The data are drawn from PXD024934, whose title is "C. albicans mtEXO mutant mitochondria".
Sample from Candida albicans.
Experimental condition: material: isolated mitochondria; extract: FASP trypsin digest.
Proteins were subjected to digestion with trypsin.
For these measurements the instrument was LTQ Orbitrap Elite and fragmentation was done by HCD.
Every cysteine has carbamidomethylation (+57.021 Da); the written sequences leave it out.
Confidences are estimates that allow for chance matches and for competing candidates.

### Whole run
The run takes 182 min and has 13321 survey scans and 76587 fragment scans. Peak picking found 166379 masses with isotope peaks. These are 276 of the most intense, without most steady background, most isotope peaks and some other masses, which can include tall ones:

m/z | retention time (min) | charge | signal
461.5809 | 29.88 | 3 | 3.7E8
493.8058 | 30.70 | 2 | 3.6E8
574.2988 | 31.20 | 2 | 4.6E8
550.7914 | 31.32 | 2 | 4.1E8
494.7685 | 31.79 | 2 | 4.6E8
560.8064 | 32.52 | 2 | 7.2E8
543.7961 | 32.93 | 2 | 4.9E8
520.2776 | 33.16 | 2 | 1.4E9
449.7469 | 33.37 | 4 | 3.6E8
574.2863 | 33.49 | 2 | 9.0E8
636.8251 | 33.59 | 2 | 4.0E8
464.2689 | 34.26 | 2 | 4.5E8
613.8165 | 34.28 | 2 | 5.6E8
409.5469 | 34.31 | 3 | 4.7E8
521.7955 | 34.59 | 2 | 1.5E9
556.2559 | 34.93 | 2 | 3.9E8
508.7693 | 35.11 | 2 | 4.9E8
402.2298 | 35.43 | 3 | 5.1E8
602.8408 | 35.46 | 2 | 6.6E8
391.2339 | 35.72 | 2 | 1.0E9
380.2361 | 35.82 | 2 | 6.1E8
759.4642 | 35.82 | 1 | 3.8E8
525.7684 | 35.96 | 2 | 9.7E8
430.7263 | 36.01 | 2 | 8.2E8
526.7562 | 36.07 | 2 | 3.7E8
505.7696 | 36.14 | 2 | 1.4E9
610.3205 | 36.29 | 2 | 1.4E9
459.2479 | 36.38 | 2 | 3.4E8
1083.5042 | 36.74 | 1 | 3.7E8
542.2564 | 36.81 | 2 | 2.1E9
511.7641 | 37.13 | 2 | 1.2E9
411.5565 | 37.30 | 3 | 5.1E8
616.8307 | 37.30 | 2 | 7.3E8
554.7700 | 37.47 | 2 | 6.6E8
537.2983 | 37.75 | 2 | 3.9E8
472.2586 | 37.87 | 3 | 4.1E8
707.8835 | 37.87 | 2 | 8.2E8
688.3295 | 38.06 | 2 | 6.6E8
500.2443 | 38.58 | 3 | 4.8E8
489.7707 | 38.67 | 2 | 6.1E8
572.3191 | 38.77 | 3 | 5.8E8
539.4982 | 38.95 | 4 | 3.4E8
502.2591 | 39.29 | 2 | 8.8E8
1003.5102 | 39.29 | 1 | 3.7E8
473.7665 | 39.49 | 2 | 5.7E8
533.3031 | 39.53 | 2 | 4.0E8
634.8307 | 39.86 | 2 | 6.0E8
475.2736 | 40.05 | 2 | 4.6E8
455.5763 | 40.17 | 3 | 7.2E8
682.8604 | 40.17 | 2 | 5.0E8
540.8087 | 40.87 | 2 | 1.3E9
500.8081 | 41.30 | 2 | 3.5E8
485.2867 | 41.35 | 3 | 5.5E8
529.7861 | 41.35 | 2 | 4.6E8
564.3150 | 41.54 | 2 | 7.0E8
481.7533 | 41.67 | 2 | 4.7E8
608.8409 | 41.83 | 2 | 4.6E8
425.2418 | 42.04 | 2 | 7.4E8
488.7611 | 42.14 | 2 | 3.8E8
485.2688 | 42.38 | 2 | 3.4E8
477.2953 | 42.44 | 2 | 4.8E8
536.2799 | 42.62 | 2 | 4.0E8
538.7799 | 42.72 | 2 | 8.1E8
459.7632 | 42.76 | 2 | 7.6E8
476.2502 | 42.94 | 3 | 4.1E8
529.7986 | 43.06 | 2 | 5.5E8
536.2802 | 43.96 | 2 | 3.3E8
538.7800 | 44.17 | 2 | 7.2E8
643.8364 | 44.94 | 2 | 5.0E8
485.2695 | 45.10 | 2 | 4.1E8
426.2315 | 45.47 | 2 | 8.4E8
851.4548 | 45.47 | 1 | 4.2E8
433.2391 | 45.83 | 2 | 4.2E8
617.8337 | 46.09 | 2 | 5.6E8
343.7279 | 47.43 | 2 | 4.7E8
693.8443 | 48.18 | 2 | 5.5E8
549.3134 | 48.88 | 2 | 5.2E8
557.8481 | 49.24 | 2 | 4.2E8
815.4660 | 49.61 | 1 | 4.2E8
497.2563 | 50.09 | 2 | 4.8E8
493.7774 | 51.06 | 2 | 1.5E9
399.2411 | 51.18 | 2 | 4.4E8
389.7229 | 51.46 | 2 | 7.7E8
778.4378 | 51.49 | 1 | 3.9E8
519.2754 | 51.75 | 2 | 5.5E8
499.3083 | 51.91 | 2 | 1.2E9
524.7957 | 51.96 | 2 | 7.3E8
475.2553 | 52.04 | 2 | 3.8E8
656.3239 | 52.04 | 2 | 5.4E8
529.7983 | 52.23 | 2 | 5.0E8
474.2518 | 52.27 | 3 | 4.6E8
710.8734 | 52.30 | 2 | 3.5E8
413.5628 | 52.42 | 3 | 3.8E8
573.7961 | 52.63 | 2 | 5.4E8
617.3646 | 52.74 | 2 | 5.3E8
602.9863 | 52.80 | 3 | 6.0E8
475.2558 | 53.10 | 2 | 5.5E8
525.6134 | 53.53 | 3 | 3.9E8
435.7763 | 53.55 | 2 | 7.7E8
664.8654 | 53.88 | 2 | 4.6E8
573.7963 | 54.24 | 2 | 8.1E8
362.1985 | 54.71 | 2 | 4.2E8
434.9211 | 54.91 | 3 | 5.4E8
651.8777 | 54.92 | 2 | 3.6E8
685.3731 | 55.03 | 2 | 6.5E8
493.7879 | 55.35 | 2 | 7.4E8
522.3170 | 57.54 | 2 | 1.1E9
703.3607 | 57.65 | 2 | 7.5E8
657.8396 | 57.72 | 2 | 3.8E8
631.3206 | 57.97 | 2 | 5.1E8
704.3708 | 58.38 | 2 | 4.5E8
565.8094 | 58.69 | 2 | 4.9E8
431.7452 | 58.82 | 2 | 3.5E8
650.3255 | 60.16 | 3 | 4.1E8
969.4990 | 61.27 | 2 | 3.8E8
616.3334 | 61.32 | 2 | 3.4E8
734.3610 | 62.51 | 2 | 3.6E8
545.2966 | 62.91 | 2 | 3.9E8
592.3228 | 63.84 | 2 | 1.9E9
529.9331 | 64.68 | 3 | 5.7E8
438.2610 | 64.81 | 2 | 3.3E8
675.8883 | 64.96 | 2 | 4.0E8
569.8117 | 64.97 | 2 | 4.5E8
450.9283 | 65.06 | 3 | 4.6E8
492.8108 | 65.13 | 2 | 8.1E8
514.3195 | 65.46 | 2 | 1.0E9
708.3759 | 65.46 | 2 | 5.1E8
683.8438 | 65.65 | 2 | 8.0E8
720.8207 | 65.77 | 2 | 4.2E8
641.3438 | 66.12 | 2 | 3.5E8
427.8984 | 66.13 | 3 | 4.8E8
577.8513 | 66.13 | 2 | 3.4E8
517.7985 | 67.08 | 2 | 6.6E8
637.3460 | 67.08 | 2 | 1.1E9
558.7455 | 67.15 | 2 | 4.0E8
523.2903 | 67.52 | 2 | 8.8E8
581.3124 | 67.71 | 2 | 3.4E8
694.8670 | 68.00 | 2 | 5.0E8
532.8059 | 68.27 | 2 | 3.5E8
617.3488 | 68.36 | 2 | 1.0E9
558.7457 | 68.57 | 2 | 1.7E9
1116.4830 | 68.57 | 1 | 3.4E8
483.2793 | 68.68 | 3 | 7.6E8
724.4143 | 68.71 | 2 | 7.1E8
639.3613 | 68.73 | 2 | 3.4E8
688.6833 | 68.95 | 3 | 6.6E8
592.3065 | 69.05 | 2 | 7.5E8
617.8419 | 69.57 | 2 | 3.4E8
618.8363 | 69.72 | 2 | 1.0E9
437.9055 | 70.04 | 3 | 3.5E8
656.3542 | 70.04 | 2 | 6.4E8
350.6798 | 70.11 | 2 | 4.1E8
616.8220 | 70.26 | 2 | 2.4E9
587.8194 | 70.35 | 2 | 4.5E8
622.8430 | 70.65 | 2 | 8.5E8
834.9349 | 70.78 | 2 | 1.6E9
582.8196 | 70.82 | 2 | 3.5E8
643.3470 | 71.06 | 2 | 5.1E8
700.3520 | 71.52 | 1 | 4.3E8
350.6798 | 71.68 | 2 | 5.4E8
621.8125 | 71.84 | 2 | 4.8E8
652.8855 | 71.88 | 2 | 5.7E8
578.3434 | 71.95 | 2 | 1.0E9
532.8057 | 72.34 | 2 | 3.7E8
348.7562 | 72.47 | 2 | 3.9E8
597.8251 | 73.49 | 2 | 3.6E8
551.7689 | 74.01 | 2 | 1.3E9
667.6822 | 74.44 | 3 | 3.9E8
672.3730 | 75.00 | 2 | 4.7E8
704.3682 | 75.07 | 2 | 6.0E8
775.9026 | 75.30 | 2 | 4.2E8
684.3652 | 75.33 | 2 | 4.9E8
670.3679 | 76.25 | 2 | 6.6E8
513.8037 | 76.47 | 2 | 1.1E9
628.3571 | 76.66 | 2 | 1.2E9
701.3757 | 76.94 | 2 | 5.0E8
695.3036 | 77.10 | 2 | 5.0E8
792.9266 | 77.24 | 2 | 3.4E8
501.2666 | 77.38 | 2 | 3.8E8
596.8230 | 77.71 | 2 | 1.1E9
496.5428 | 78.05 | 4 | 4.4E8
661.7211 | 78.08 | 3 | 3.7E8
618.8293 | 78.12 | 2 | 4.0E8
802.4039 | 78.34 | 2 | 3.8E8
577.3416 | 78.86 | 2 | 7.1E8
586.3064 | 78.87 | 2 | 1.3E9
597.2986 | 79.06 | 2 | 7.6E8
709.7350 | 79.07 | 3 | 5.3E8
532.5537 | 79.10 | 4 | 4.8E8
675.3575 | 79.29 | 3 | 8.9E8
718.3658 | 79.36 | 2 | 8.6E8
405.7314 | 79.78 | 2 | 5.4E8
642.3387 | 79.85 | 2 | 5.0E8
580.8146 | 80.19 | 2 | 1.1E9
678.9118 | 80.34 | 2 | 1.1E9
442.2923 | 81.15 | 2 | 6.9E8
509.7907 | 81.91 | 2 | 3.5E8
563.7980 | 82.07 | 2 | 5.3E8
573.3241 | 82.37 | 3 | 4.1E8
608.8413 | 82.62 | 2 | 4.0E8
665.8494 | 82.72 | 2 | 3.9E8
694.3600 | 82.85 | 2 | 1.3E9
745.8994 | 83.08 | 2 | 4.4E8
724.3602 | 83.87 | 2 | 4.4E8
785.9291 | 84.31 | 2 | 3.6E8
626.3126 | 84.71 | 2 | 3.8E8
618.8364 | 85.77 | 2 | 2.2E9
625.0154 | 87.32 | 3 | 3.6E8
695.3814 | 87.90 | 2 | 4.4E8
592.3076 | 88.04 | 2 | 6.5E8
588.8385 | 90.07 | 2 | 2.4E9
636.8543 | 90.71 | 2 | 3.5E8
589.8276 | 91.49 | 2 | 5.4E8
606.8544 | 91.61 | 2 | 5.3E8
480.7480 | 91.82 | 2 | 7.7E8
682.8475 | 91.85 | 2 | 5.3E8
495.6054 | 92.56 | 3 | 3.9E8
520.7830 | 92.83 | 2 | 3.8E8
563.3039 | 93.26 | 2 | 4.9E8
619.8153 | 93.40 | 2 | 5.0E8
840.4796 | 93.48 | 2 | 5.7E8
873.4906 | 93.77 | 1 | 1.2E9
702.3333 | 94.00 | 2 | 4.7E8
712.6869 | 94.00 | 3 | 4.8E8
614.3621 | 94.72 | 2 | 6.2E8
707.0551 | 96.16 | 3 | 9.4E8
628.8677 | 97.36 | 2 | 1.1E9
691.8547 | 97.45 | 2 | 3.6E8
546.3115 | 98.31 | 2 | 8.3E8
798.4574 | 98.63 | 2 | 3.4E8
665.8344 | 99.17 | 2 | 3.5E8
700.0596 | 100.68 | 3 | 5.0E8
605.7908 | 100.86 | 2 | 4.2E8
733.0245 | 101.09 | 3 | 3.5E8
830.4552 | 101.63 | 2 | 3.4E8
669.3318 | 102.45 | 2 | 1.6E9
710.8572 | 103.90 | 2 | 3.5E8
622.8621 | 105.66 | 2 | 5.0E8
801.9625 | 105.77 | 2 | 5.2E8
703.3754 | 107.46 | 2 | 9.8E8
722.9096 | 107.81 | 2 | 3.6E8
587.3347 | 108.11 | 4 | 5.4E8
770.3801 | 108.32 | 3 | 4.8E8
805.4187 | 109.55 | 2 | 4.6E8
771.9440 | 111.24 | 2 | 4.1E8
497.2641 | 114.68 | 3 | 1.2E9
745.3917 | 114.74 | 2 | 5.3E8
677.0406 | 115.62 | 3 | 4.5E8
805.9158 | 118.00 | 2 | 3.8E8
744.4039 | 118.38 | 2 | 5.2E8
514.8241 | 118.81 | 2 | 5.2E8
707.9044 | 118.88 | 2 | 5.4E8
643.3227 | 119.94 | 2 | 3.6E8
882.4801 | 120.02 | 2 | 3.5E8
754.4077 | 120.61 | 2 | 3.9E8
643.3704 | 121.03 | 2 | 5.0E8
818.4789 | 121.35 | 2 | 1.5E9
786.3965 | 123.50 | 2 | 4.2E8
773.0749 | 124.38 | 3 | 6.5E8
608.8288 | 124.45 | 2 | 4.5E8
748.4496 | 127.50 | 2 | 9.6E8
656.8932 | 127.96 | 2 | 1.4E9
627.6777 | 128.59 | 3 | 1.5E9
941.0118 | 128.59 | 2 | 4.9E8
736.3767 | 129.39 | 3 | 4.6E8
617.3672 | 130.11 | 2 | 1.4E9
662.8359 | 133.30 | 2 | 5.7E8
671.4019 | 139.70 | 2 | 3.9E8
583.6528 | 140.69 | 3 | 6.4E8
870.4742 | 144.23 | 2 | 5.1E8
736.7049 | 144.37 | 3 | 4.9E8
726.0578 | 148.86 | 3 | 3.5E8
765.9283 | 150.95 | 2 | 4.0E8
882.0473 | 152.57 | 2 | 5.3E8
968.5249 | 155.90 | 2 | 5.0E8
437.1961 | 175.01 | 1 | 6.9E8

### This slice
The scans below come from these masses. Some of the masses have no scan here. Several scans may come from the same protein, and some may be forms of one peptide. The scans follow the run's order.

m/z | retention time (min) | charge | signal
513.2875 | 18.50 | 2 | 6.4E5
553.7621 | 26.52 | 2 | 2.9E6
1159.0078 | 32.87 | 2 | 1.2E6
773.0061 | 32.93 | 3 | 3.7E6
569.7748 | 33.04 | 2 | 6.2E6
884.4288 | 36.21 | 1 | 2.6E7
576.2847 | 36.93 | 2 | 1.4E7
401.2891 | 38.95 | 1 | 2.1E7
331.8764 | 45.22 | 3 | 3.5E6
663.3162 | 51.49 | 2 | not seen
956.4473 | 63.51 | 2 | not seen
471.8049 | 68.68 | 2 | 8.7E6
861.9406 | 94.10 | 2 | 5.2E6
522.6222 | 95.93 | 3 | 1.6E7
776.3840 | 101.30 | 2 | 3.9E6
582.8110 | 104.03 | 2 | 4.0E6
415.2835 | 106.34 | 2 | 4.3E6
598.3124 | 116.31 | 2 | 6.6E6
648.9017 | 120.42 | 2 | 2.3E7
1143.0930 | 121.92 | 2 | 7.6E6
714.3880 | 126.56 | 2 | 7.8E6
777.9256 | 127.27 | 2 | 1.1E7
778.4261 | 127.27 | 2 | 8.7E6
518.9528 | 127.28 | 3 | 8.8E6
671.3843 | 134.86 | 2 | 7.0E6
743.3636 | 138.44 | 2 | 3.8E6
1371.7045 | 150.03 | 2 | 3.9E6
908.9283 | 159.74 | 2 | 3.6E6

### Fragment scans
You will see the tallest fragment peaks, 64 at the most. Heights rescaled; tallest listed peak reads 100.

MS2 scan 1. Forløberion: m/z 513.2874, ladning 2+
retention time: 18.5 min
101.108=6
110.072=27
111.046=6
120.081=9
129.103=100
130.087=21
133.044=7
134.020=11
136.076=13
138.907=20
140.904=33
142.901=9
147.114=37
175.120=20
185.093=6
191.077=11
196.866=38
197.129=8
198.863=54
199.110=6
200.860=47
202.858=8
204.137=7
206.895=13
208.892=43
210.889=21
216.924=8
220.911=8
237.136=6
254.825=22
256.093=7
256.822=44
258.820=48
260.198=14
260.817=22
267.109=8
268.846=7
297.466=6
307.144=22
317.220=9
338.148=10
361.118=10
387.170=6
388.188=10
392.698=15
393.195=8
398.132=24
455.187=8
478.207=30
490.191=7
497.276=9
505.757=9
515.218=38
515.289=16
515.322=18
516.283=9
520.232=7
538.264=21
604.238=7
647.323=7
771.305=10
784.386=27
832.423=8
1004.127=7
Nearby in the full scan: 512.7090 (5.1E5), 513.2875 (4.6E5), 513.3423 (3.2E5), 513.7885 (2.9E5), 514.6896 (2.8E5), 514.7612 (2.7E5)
Explained peaks: no ion series assigned
ID: not identified

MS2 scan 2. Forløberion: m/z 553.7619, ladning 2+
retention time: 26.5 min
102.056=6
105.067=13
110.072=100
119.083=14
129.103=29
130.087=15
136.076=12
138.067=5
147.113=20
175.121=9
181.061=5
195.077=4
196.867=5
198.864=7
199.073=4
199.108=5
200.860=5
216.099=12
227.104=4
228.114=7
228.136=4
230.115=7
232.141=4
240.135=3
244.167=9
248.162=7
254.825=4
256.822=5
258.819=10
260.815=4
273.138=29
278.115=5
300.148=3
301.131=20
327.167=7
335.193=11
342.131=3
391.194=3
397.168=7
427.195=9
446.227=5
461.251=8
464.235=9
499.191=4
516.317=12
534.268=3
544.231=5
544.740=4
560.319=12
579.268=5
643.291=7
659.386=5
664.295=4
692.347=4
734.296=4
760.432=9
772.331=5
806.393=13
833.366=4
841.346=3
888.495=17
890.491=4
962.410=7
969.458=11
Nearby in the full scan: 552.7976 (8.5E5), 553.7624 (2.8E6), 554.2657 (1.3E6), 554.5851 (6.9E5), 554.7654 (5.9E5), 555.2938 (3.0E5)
Explained peaks: y1 = 147.113 | y2 = 248.162 | y3 = 335.193 | y4 = 464.235 | y5 = 579.268 | y6 = 692.347 | y7 = 806.393 | y8 = 969.458 | b2 = 301.131 | b5 = 643.291 | b6 = 772.331 | y1-H2O = 129.103 | y1-NH3 = 130.087 | y4-H2O = 446.227 | b3-H2O = 397.168 | b7-H2O = 841.346 | a2 = 273.138 | int. NL = 228.136 | int. YN = 278.115 | Imm-E = 102.056 | Imm-H = 110.072 | Imm-Y = 136.076
ID: HYNLDESTK
Estimated confidence: 99%
Protein: Alpha-1,3/1,6-mannosyltransferase ALG2 (ALG2, Q59LF2)
Probably mixed in: SQGATVVTGGAR/2 at m/z 552.30, with y1 = 175.121 | b2 = 216.099 | y5 = 461.251 | y6 = 560.319 | y7 = 659.386 | y8 = 760.432 | y10 = 888.495

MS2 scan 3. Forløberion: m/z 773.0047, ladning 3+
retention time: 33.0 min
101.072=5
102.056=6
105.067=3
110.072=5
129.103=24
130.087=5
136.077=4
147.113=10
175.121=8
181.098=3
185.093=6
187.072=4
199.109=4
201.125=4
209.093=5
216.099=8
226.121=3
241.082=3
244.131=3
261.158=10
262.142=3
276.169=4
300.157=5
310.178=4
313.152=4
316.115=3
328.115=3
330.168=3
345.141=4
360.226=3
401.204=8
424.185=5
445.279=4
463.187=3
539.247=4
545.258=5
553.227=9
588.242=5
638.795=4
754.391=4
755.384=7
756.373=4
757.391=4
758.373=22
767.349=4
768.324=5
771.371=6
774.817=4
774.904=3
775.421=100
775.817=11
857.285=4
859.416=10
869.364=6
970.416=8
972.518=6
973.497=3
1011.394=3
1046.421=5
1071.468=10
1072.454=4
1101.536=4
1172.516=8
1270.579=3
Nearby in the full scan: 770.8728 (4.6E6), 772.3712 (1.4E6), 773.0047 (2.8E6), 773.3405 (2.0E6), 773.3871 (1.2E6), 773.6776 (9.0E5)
Explained peaks: y1 = 147.113 | y2 = 262.142 | y4 = 539.247 | y6 = 768.324 | y7 = 869.364 | y8 = 970.416 | y9 = 1071.468 | y10 = 1172.516 | b2 = 187.072 | b3 = 316.115 | b9 = 1046.421 | y1-H2O = 129.103 | y1-NH3 = 130.087 | y2-H2O = 244.131 | a1 = 102.056 | Imm-Y = 136.077
ID: EGEEKEETNVTTTTNDNYDK
Estimated confidence: 99%
Protein: La domain family protein (FOB64_002166, A0A8H6C332)

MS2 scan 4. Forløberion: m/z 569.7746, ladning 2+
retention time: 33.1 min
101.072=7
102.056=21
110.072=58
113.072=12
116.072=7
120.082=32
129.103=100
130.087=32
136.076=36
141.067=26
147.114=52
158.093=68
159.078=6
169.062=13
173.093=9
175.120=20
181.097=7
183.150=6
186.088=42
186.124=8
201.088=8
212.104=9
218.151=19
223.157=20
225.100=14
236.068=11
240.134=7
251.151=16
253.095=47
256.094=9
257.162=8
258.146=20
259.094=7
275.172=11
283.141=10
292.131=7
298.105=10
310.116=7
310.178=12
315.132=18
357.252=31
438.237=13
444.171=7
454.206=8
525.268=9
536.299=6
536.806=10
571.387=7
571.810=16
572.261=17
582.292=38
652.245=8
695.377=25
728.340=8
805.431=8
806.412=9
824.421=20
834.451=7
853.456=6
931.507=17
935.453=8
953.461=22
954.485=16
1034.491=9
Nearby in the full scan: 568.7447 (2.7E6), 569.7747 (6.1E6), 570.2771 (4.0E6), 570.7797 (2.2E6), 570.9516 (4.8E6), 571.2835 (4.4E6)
Explained peaks: y1 = 147.114 | y2 = 275.172 | y3 = 438.237 | y4 = 525.268 | y5 = 582.292 | y6 = 695.377 | y7 = 824.421 | y8 = 953.461 | b2 = 186.088 | b3 = 315.132 | b4 = 444.171 | y1-H2O = 129.103 | y1-NH3 = 130.087 | y2-H2O = 257.162 | y2-NH3 = 258.146 | y7-H2O = 806.412 | y8-H2O = 935.453 | b2-NH3 = 169.062 | b3-NH3 = 298.105 | a2 = 158.093 | Imm-Q = 101.072 | Imm-E = 102.056 | Imm-Y = 136.076
ID: NAEELGSYQK
Estimated confidence: 99%
Protein: Proteasome subunit alpha type (PRE5, A0A1D8PRH6)

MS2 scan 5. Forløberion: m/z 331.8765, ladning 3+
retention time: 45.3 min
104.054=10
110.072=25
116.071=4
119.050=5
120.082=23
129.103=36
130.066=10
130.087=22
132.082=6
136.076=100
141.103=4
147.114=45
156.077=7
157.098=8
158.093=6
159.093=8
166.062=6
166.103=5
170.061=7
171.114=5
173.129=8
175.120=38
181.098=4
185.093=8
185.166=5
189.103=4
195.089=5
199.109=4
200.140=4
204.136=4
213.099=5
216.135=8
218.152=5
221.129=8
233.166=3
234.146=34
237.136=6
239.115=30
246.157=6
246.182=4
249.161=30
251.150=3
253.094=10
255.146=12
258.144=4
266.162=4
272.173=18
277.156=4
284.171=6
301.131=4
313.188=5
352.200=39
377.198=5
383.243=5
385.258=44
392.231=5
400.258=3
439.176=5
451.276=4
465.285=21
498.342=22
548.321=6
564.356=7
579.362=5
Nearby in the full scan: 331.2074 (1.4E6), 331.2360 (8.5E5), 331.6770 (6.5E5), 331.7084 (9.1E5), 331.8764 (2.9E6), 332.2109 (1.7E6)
Explained peaks: y1 = 147.114 | y2 = 234.146 | y3++ = 166.103 | b2 = 239.115 | b3 = 352.200 | b4 = 465.285 | b5 = 564.356 | y1-H2O = 129.103 | y1-NH3 = 130.087 | y2-H2O = 216.135 | y3-H2O = 313.188 | y3-H2O++ = 157.098 | Imm-H = 110.072
ID: THLLVVPSK
Estimated confidence: 99%
Protein: Vacuolar protein-sorting protein BRO1 (BRO1, Q5AJC1)

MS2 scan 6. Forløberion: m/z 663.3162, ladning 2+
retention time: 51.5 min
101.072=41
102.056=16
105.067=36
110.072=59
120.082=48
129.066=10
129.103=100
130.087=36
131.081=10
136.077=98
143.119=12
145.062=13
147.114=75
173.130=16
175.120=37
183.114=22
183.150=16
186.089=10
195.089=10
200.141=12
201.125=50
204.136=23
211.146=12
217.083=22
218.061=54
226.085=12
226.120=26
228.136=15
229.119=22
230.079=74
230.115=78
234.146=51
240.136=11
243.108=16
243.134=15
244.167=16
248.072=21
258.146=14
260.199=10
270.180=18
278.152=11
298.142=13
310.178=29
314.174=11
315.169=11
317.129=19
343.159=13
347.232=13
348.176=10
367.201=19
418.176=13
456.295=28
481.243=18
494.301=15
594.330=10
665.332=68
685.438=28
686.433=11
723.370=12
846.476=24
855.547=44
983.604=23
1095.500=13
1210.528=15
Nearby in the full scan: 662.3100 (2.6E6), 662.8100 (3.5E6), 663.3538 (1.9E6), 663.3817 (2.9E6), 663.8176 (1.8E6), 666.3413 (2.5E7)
Explained peaks: y1 = 147.114 | y2 = 204.136 | y3 = 367.201 | y4 = 481.243 | y5 = 594.330 | y6 = 723.370 | b2 = 248.072 | y1-H2O = 129.103 | y1-NH3 = 130.087 | Imm-Q = 101.072 | Imm-E = 102.056 | Imm-Y = 136.077
ID: SCQNLEINYGK
Estimated confidence: 99%
Protein: La domain family protein (FOB64_002166, A0A8H6C332)
Probably mixed in: LDDDNQEFISK/2 at m/z 662.31, with b2 = 229.119 | y2 = 234.146 | y3 = 347.232 | y4 = 494.301 | y9 = 1095.500 | y10 = 1210.528

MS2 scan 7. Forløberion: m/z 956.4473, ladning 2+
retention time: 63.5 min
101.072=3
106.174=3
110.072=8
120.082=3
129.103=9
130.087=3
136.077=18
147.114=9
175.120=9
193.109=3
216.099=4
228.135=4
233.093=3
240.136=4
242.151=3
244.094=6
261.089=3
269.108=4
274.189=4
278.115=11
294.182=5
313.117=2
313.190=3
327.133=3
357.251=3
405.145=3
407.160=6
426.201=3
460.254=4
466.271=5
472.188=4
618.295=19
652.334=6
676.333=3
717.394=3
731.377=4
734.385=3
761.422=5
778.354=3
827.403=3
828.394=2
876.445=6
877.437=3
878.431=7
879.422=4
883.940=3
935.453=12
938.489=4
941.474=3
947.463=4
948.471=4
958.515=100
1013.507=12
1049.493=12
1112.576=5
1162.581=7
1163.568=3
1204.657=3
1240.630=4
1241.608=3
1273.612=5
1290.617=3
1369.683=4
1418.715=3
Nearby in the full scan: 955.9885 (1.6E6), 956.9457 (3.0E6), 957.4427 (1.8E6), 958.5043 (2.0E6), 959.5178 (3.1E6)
Explained peaks: y1 = 147.114 | y2 = 294.182 | y4 = 466.271 | y6 = 652.334 | y8 = 878.431 | y9 = 935.453 | y10 = 1049.493 | y11 = 1162.581 | y12 = 1290.617 | y13 = 1418.715 | b2 = 278.115 | b3 = 407.160 | y1-H2O = 129.103 | y1-NH3 = 130.087 | y12-NH3 = 1273.612 | b2-NH3 = 261.089 | Imm-Q = 101.072 | Imm-F = 120.082 | Imm-Y = 136.077
ID: YNESQQLNGPEGETAFK
Estimated confidence: 99%
Protein: Vacuolar protein-sorting protein BRO1 (BRO1, Q5AJC1)

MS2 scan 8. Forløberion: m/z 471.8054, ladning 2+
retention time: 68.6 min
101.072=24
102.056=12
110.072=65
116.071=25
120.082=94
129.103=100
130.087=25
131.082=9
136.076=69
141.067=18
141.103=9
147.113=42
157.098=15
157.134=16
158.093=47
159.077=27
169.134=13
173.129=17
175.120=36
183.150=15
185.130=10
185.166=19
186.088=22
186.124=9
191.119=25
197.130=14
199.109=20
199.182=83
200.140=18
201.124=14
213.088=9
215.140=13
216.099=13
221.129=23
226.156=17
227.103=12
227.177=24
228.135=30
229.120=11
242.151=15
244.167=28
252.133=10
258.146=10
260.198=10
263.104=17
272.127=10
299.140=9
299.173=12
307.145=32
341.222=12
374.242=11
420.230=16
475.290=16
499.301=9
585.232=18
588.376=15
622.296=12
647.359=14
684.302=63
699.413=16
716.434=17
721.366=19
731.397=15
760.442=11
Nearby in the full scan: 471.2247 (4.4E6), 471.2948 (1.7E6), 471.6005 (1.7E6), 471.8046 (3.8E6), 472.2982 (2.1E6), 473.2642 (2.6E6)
Explained peaks: y1 = 147.113 | y2 = 260.198 | y4 = 475.290 | y5 = 588.376 | y6 = 716.434 | b2 = 227.177 | y1-H2O = 129.103 | y1-NH3 = 130.087 | y6-NH3 = 699.413 | a2 = 199.182 | Imm-Q = 101.072
ID: LIQLQSLK
Estimated confidence: 98%
Protein: Uncharacterized protein (CAALFM_C203890WA, A0A1D8PGZ4)

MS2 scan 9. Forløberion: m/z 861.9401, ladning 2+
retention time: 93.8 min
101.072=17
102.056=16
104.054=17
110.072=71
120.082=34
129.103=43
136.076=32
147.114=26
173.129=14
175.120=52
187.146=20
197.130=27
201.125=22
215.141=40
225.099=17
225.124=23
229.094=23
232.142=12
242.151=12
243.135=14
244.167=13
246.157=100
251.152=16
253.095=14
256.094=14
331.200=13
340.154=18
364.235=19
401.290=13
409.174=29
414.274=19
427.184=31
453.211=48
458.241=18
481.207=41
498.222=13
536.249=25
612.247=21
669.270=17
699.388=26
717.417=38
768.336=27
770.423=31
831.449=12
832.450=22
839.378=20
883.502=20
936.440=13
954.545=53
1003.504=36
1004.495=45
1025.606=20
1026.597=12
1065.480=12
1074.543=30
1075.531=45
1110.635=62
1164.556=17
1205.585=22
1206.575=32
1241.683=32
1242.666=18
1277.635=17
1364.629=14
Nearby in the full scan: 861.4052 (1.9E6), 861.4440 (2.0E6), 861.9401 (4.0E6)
Explained peaks: y1 = 175.120 | y2 = 246.157 | y4 = 458.241 | y7 = 699.388 | y8 = 770.423 | y9 = 883.502 | y10 = 954.545 | y12 = 1110.635 | y13 = 1241.683 | b4 = 481.207 | b5 = 612.247 | b6 = 669.270 | b7 = 768.336 | b8 = 839.378 | a2 = 201.125 | a4 = 453.211 | int. LAG = 242.151 | Imm-M = 104.054 | Imm-H = 110.072
ID: IDDHMGVALAGLAPDAR isolated at M+1
Estimated confidence: 99%
Protein: Proteasome subunit alpha type (PRE5, A0A1D8PRH6)

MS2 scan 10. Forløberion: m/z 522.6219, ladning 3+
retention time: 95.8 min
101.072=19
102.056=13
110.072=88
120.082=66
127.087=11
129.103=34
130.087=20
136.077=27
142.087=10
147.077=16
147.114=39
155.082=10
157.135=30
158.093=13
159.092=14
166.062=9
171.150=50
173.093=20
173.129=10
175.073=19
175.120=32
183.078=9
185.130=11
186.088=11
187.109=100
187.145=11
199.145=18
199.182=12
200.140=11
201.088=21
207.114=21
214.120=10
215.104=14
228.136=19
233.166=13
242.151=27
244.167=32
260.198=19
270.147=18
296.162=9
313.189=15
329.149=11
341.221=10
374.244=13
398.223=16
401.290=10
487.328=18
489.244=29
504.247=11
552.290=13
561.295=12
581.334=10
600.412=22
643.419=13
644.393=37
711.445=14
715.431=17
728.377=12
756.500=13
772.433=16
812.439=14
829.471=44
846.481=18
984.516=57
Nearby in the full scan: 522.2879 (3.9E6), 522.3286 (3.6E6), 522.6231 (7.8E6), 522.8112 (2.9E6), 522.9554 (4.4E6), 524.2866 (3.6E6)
Explained peaks: y1 = 175.120 | y5 = 489.244 | y8 = 772.433 | y10 = 984.516 | y11++ = 561.295 | b2 = 185.130 | y1-NH3 = 158.093 | y11-H2O++ = 552.290 | a2 = 157.135 | int. GGA = 186.088 | int. GIG = 228.136 | int. LGIG = 341.221 | int. FIH = 398.223 | Imm-E = 102.056 | Imm-H = 110.072 | Imm-F = 120.082
ID: IAFIHPDLGIGGAER
Estimated confidence: 90%
Protein: Alpha-1,3/1,6-mannosyltransferase ALG2 (ALG2, Q59LF2)

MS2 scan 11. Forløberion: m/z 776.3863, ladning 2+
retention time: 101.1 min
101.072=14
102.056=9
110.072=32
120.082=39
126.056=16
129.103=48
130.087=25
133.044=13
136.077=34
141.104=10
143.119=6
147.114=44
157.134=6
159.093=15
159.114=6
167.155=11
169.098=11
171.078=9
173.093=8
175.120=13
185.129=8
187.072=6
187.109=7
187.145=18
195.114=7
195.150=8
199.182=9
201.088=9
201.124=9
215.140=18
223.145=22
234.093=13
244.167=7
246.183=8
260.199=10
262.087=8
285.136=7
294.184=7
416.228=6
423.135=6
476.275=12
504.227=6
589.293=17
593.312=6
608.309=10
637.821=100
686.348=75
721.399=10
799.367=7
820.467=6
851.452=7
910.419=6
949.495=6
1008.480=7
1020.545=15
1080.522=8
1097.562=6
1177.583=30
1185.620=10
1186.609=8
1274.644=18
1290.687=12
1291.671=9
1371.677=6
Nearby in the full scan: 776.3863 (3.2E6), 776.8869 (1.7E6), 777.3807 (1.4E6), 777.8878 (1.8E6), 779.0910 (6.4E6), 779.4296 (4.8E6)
Explained peaks: y1 = 147.114 | y2 = 260.199 | y5 = 608.309 | y6 = 721.399 | y7 = 820.467 | y9 = 1020.545 | y13 = 1290.687 | b2 = 262.087 | y1-H2O = 129.103 | y1-NH3 = 130.087 | a1 = 133.044 | a2 = 234.093 | Imm-E = 102.056
ID: CTGGGVAEVICSTLK
Estimated confidence: 99%
Protein: AP-2 complex subunit alpha (CAALFM_C107590CA, A0A1D8PE70)

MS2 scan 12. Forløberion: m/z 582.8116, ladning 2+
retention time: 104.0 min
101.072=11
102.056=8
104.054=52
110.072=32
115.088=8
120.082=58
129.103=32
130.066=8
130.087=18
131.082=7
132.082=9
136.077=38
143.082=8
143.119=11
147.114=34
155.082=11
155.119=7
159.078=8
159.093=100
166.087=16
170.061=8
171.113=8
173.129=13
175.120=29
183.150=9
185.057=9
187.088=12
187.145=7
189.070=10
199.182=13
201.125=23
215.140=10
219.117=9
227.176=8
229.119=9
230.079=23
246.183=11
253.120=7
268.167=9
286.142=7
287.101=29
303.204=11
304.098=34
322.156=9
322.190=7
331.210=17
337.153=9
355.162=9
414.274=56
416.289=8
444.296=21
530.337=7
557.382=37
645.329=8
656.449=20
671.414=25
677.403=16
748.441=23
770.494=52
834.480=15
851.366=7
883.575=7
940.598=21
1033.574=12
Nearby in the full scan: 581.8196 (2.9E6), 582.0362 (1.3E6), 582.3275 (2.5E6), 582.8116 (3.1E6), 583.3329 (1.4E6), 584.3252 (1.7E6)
Explained peaks: y1 = 147.114 | y2 = 246.183 | y3 = 303.204 | y4 = 416.289 | y5 = 530.337 | y6 = 677.403 | y7 = 748.441 | y10 = 1033.574 | b2 = 189.070 | b3 = 304.098 | y1-H2O = 129.103 | y1-NH3 = 130.087 | int. GDL = 286.142 | Imm-M = 104.054 | Imm-F = 120.082
ID: MGDLAFNLGVK
Estimated confidence: 99%
Protein: Glucan 1,3-beta-glucosidase BGL2 (BGL2, Q5AMT2)

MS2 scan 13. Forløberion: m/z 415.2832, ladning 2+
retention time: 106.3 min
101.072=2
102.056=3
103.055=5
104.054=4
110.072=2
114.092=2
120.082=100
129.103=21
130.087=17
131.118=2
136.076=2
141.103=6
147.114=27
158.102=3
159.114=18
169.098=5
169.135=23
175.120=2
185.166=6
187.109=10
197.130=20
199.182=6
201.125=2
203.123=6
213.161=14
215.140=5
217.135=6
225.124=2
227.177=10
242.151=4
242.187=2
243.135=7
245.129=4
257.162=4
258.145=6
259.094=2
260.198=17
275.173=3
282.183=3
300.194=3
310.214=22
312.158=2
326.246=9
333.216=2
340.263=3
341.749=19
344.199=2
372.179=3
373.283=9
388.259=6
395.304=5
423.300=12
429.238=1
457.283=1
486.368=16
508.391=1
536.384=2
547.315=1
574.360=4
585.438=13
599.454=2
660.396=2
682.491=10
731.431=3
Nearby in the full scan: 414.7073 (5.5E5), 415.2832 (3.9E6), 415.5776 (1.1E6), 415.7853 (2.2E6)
Explained peaks: y1 = 147.114 | y2 = 260.198 | y3 = 373.283 | y4 = 486.368 | y5 = 585.438 | y6 = 682.491 | y6++ = 341.749 | b2 = 245.129 | b3 = 344.199 | b4 = 457.283 | y1-H2O = 129.103 | y1-NH3 = 130.087 | y2-H2O = 242.187 | a2 = 217.135 | int. PV-CO = 169.135 | int. VL-CO = 185.166 | int. PV = 197.130 | int. LL-CO = 199.182 | int. VL = 213.161 | int. LL = 227.177 | int. PVL = 310.214 | int. VLL = 326.246 | int. LLL = 340.263 | int. PVLL = 423.300 | int. PVLLL = 536.384 | Imm-F = 120.082
ID: FPVLLLK
Estimated confidence: 98%
Protein: AP-2 complex subunit alpha (CAALFM_C107590CA, A0A1D8PE70)
Probably mixed in: SVLEEISVLQK/3 at m/z 415.58, with b2 = 187.109 | y2 = 275.173 | b3 = 300.194 | y3 = 388.259 | b4 = 429.238 | y5 = 574.360

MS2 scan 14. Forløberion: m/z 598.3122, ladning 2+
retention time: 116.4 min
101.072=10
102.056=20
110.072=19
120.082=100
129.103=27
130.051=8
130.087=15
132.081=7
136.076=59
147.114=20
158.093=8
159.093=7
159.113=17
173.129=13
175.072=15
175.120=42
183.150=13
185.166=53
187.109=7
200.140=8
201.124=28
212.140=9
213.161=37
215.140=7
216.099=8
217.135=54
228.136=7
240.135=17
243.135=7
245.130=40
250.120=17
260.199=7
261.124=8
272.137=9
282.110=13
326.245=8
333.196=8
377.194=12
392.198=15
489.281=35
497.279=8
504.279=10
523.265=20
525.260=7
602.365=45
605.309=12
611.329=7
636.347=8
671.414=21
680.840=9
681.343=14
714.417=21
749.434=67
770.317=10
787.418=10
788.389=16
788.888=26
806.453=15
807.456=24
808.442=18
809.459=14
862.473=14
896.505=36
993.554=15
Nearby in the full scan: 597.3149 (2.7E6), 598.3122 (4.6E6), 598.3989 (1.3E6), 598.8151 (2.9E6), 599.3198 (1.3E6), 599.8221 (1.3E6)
Explained peaks: y1 = 175.120 | y4 = 489.281 | y5 = 602.365 | y6 = 749.434 | y7 = 896.505 | y8 = 993.554 | y8++ = 497.279 | y1-NH3 = 158.093 | y2-NH3 = 272.137 | b3-H2O = 282.110 | a2 = 175.072 | int. PFF = 392.198 | Imm-F = 120.082
ID: DSPFFLSINR
Estimated confidence: 99%
Protein: Alpha-1,3/1,6-mannosyltransferase ALG2 (ALG2, Q59LF2)

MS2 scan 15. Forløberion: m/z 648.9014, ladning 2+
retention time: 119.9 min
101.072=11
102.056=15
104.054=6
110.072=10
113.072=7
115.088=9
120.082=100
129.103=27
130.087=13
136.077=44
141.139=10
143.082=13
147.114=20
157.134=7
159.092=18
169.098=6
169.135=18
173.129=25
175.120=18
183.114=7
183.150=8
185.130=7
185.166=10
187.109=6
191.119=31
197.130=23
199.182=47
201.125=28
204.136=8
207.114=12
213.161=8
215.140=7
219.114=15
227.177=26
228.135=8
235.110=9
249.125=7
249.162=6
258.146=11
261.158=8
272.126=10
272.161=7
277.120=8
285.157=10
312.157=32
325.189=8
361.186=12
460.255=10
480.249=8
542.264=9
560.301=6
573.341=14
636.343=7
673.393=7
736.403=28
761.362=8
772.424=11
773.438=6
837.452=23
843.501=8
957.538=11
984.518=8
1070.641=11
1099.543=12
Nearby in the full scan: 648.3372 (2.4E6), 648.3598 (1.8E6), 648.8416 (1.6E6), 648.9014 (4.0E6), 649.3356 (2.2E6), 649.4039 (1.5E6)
Explained peaks: y1 = 147.114 | y5 = 560.301 | y6 = 673.393 | y8 = 843.501 | y9 = 957.538 | y10 = 1070.641 | b2 = 227.177 | y1-H2O = 129.103 | y1-NH3 = 130.087 | y2-H2O = 258.146 | a2 = 199.182 | Imm-E = 102.056
ID: IIINGLLNGLEK
Estimated confidence: 99%
Protein: La domain family protein (FOB64_002166, A0A8H6C332)

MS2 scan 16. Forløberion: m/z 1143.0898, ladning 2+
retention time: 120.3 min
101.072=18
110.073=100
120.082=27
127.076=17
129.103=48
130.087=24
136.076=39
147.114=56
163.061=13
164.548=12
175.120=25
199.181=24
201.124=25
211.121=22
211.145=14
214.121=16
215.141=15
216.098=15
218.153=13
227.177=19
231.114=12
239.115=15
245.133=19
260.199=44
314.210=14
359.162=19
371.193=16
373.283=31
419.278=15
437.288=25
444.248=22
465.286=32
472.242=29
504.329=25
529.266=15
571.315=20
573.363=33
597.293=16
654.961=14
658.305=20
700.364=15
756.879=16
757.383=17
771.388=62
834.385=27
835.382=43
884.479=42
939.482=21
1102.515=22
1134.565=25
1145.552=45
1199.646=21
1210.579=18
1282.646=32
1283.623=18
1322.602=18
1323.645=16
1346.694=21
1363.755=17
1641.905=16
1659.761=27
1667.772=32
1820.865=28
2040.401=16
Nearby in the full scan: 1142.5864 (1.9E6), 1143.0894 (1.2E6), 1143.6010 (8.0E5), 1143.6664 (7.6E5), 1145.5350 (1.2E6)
Explained peaks: no ion series assigned
ID: unknown

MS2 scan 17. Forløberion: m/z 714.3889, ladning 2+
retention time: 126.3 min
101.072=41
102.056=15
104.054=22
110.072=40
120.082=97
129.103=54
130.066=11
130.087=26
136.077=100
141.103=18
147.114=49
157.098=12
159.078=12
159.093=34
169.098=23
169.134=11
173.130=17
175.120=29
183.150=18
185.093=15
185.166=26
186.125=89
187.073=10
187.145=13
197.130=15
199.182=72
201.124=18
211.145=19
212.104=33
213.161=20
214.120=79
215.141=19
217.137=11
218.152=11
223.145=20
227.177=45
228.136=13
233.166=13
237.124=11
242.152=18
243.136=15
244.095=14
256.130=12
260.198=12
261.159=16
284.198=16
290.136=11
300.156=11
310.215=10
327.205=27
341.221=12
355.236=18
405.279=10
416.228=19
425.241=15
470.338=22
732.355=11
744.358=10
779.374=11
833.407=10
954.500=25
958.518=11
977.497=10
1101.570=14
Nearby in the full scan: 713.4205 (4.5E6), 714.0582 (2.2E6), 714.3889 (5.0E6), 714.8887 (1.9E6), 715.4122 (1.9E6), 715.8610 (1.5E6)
Explained peaks: y1 = 147.114 | y6 = 744.358 | y8 = 954.500 | y9 = 1101.570 | b2 = 214.120 | b3 = 327.205 | y1-H2O = 129.103 | y1-NH3 = 130.087 | a2 = 186.125 | int. PIV = 310.215 | int. PIVD = 425.241 | Imm-F = 120.082 | Imm-Y = 136.077
ID: NVIFPIVDYYGK
Estimated confidence: 90%
Protein: Sec39 domain-containing protein (CAALFM_CR07350WA, A0A1D8PTH2)

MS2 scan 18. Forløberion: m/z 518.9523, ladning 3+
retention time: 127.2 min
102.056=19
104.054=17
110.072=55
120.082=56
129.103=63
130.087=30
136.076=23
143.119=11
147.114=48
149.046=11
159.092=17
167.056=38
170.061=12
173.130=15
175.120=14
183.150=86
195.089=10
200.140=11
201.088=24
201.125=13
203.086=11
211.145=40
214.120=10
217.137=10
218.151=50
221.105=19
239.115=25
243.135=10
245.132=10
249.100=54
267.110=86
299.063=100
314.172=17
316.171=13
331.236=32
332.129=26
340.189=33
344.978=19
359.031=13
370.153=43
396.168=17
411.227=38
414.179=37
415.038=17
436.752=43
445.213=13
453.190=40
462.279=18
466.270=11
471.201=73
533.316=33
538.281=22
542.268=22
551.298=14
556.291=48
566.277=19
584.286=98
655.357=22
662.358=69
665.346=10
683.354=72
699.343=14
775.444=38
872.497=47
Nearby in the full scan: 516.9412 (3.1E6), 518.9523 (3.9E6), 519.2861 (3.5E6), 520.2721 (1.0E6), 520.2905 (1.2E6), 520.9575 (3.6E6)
Explained peaks: y1 = 147.114 | y2 = 218.151 | y3 = 331.236 | y4 = 462.279 | y5 = 533.316 | y6 = 662.358 | y7 = 775.444 | y8 = 872.497 | y8++ = 436.752 | b2 = 267.110 | b3 = 414.179 | b4 = 471.201 | b5 = 584.286 | b6 = 683.354 | y1-H2O = 129.103 | y1-NH3 = 130.087 | y2-H2O = 200.140 | y2-NH3 = 201.125 | b2-H2O = 249.100 | b3-H2O = 396.168 | b4-H2O = 453.190 | b5-H2O = 566.277 | b6-H2O = 665.346 | b10-H2O++ = 538.281 | a1 = 102.056 | a2 = 239.115 | a5 = 556.291 | a6 = 655.357 | int. PL-CO = 183.150 | int. EA = 201.088 | int. AM = 203.086 | int. PL = 211.145 | int. ML-CO = 217.137 | int. LE = 243.135 | int. ML = 245.132 | int. LEA = 314.172 | int. AML = 316.171 | int. EAM = 332.129 | int. PLE = 340.189 | int. PLEA = 411.227 | int. LEAM = 445.213 | int. PLEAM = 542.268 | Imm-M = 104.054 | Imm-H = 110.072 | Imm-F = 120.082
ID: EHFGIVPLEAMLAK
Estimated confidence: 99%
Protein: Alpha-1,3/1,6-mannosyltransferase ALG2 (ALG2, Q59LF2)

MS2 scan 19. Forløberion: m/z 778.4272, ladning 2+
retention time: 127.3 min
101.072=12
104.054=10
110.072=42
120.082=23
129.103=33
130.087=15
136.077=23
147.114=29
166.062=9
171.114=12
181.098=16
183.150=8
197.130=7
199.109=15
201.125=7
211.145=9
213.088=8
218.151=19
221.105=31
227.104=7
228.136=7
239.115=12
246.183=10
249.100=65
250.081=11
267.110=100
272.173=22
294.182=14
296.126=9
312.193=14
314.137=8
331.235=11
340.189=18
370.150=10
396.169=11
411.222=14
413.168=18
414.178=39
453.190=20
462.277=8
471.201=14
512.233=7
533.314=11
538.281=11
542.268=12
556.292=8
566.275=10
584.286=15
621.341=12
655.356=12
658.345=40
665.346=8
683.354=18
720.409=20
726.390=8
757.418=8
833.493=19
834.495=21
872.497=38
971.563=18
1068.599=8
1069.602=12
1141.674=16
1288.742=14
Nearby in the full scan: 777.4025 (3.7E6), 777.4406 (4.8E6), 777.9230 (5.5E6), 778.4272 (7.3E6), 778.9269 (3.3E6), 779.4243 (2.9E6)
Explained peaks: y1 = 147.114 | y2 = 218.151 | y3 = 331.235 | y4 = 462.277 | y5 = 533.314 | y8 = 872.497 | y9 = 971.563 | y11 = 1141.674 | y12 = 1288.742 | b2 = 267.110 | b3 = 414.178 | b4 = 471.201 | b5 = 584.286 | b6 = 683.354 | y1-H2O = 129.103 | y1-NH3 = 130.087 | y2-NH3 = 201.125 | b2-H2O = 249.100 | b3-H2O = 396.169 | b4-H2O = 453.190 | b5-H2O = 566.275 | b6-H2O = 665.346 | b10-H2O++ = 538.281 | a2 = 239.115 | a5 = 556.292 | a6 = 655.356 | int. GI = 171.114 | int. PL-CO = 183.150 | int. VP = 197.130 | int. PL = 211.145 | int. PLE = 340.189 | int. PLEAM = 542.268 | Imm-M = 104.054 | Imm-H = 110.072 | Imm-F = 120.082
ID: EHFGIVPLEAMLAK isolated at M+1
Estimated confidence: 99%
Protein: Alpha-1,3/1,6-mannosyltransferase ALG2 (ALG2, Q59LF2)

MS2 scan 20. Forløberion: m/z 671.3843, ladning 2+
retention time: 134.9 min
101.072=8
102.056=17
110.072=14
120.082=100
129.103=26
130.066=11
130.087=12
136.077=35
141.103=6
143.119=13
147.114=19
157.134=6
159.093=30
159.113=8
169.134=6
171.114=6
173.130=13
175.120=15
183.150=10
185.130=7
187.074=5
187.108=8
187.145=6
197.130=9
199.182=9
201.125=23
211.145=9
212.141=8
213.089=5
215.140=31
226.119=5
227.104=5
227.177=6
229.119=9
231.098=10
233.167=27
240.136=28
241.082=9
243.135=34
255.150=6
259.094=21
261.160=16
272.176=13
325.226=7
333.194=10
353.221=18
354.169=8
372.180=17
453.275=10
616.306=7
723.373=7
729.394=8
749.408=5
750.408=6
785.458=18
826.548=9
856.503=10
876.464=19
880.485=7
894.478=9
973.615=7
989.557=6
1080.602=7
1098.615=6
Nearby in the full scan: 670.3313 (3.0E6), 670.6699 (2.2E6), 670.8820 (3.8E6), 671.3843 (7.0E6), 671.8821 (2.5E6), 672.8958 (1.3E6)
Explained peaks: y1 = 147.114 | y2 = 333.194 | y6 = 785.458 | y7 = 856.503 | y9 = 1098.615 | b2 = 243.135 | b3 = 372.180 | y1-H2O = 129.103 | y1-NH3 = 130.087 | y9-H2O = 1080.602 | b3-H2O = 354.169 | a2 = 215.140 | int. PLLE = 453.275 | Imm-E = 102.056 | Imm-W = 159.093
ID: IEELAPLLEWK isolated at M+1
Estimated confidence: 99%
Protein: Serine/threonine-protein kinase CLA4 (CLA4, Q5APR8)

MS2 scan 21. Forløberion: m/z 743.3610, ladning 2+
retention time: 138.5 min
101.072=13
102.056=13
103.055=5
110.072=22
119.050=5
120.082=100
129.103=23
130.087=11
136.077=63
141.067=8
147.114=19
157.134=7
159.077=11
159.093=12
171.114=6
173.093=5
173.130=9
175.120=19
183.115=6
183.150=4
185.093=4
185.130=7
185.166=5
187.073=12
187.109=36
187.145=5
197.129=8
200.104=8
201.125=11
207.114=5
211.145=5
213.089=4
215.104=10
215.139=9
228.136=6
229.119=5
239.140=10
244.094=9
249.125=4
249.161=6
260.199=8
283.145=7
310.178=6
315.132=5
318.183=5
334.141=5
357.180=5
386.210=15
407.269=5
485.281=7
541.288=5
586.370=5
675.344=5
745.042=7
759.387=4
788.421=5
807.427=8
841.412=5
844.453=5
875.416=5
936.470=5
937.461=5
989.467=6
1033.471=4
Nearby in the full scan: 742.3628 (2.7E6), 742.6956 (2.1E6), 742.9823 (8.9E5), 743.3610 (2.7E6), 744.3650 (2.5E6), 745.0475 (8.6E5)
Explained peaks: y1 = 147.114 | y2 = 260.199 | y3 = 407.269 | y7 = 807.427 | y8 = 936.470 | b2 = 215.104 | y1-H2O = 129.103 | y1-NH3 = 130.087 | a2 = 187.109 | int. FEG = 334.141 | Imm-E = 102.056 | Imm-F = 120.082
ID: DVSTFEGDLDFLK
Estimated confidence: 99%
Protein: Glucan 1,3-beta-glucosidase BGL2 (BGL2, Q5AMT2)

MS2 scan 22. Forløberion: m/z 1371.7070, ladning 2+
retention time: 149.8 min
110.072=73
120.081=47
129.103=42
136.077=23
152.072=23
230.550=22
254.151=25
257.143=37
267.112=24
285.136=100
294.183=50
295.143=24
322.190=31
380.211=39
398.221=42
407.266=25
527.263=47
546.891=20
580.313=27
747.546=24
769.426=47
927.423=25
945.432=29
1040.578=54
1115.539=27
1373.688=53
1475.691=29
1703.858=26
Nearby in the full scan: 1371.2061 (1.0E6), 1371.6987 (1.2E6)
Explained peaks: no ion series assigned
ID: unidentified

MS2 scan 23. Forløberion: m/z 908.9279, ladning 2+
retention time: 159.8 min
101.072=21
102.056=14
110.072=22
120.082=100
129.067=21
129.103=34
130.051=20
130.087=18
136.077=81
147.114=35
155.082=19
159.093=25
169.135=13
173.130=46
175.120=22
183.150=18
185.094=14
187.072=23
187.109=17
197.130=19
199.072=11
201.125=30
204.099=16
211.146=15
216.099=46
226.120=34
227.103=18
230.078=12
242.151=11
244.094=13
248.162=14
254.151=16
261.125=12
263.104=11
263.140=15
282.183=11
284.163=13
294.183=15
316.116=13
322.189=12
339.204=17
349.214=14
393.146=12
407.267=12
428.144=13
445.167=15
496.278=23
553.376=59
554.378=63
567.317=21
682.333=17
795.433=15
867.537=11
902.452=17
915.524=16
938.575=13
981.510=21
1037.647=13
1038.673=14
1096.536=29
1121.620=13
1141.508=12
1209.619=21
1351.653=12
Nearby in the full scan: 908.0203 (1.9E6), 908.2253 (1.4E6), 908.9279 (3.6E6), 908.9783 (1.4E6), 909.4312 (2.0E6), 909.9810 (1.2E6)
Explained peaks: y1 = 147.114 | y2 = 248.162 | y3 = 349.214 | y4 = 496.278 | y5 = 567.317 | y7 = 795.433 | y8 = 981.510 | y9 = 1096.536 | y10 = 1209.619 | b2 = 216.099 | b4 = 445.167 | y1-H2O = 129.103 | y1-NH3 = 130.087 | b2-NH3 = 199.072 | b4-NH3 = 428.144 | Imm-F = 120.082 | Imm-Y = 136.077 | Imm-W = 159.093
ID: TNNDYLDWLDAFTTK
Estimated confidence: 99%
Protein: Serine/threonine-protein kinase CLA4 (CLA4, Q5APR8)

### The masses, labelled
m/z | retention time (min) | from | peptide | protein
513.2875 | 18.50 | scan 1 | no label | -
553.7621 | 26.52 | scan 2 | HYNLDESTK | ALG2
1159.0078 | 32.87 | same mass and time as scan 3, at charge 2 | EGEEKEETNVTTTTNDNYDK | La domain family protein (A0A8H6C332)
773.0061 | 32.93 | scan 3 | EGEEKEETNVTTTTNDNYDK | La domain family protein (A0A8H6C332)
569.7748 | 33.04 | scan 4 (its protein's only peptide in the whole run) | NAEELGSYQK | PRE5 (rests on one peptide)
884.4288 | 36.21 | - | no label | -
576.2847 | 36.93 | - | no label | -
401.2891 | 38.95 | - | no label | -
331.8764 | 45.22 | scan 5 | THLLVVPSK | BRO1
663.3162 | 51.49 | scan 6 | SCQNLEINYGK | La domain family protein (A0A8H6C332)
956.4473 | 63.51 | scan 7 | YNESQQLNGPEGETAFK | BRO1
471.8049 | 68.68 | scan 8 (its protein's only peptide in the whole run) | LIQLQSLK | Uncharacterized protein (A0A1D8PGZ4) (rests on one peptide)
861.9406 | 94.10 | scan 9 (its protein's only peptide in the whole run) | IDDHMGVALAGLAPDAR isolated at M+1 | PRE5 (rests on one peptide)
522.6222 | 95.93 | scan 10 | IAFIHPDLGIGGAER | ALG2
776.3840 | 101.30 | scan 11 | CTGGGVAEVICSTLK | AP-2 complex subunit alpha (A0A1D8PE70)
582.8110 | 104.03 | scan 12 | MGDLAFNLGVK | BGL2
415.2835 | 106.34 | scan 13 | FPVLLLK | AP-2 complex subunit alpha (A0A1D8PE70)
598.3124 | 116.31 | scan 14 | DSPFFLSINR | ALG2
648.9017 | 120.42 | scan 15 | IIINGLLNGLEK | La domain family protein (A0A8H6C332)
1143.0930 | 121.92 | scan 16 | no label | -
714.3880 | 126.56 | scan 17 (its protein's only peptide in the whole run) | NVIFPIVDYYGK | Sec39 domain-containing protein (A0A1D8PTH2) (rests on one peptide)
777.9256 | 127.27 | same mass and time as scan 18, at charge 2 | EHFGIVPLEAMLAK | ALG2
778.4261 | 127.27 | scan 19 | EHFGIVPLEAMLAK isolated at M+1 | ALG2
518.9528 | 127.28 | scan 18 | EHFGIVPLEAMLAK | ALG2
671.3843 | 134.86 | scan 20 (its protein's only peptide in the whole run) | IEELAPLLEWK isolated at M+1 | CLA4 (rests on one peptide)
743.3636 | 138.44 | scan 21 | DVSTFEGDLDFLK | BGL2
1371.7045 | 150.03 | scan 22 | no label | -
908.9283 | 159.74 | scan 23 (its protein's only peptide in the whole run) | TNNDYLDWLDAFTTK | CLA4 (rests on one peptide)

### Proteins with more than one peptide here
- Scans 2, 10, 14, 18 and 19: 4 peptides of Alpha-1,3/1,6-mannosyltransferase ALG2 (ALG2, Q59LF2). These scans cover residues 10-24, 220-229, 348-361 and 406-414 of its 443 residues.
- Scans 3, 6 and 15: 3 peptides of La domain family protein (FOB64_002166, A0A8H6C332). These scans cover residues 500-511, 515-534 and 542-552 of its 581 residues.
- Scans 4 and 9: 2 peptides of Proteasome subunit alpha type (PRE5, A0A1D8PRH6). These scans cover residues 52-61 and 66-82 of its 283 residues.
- Scans 5 and 7: 2 peptides of Vacuolar protein-sorting protein BRO1 (BRO1, Q5AJC1). These scans cover residues 3-11 and 129-145 of its 945 residues.
- Scans 11 and 13: 2 peptides of AP-2 complex subunit alpha (CAALFM_C107590CA, A0A1D8PE70). These scans cover residues 908-914 and 1020-1034 of its 1041 residues.
- Scans 12 and 21: 2 peptides of Glucan 1,3-beta-glucosidase BGL2 (BGL2, Q5AMT2). These scans cover residues 19-29 and 37-49 of its 308 residues.
- Scans 20 and 23: 2 peptides of Serine/threonine-protein kinase CLA4 (CLA4, Q5APR8). These scans cover residues 168-182 and 947-957 of its 976 residues.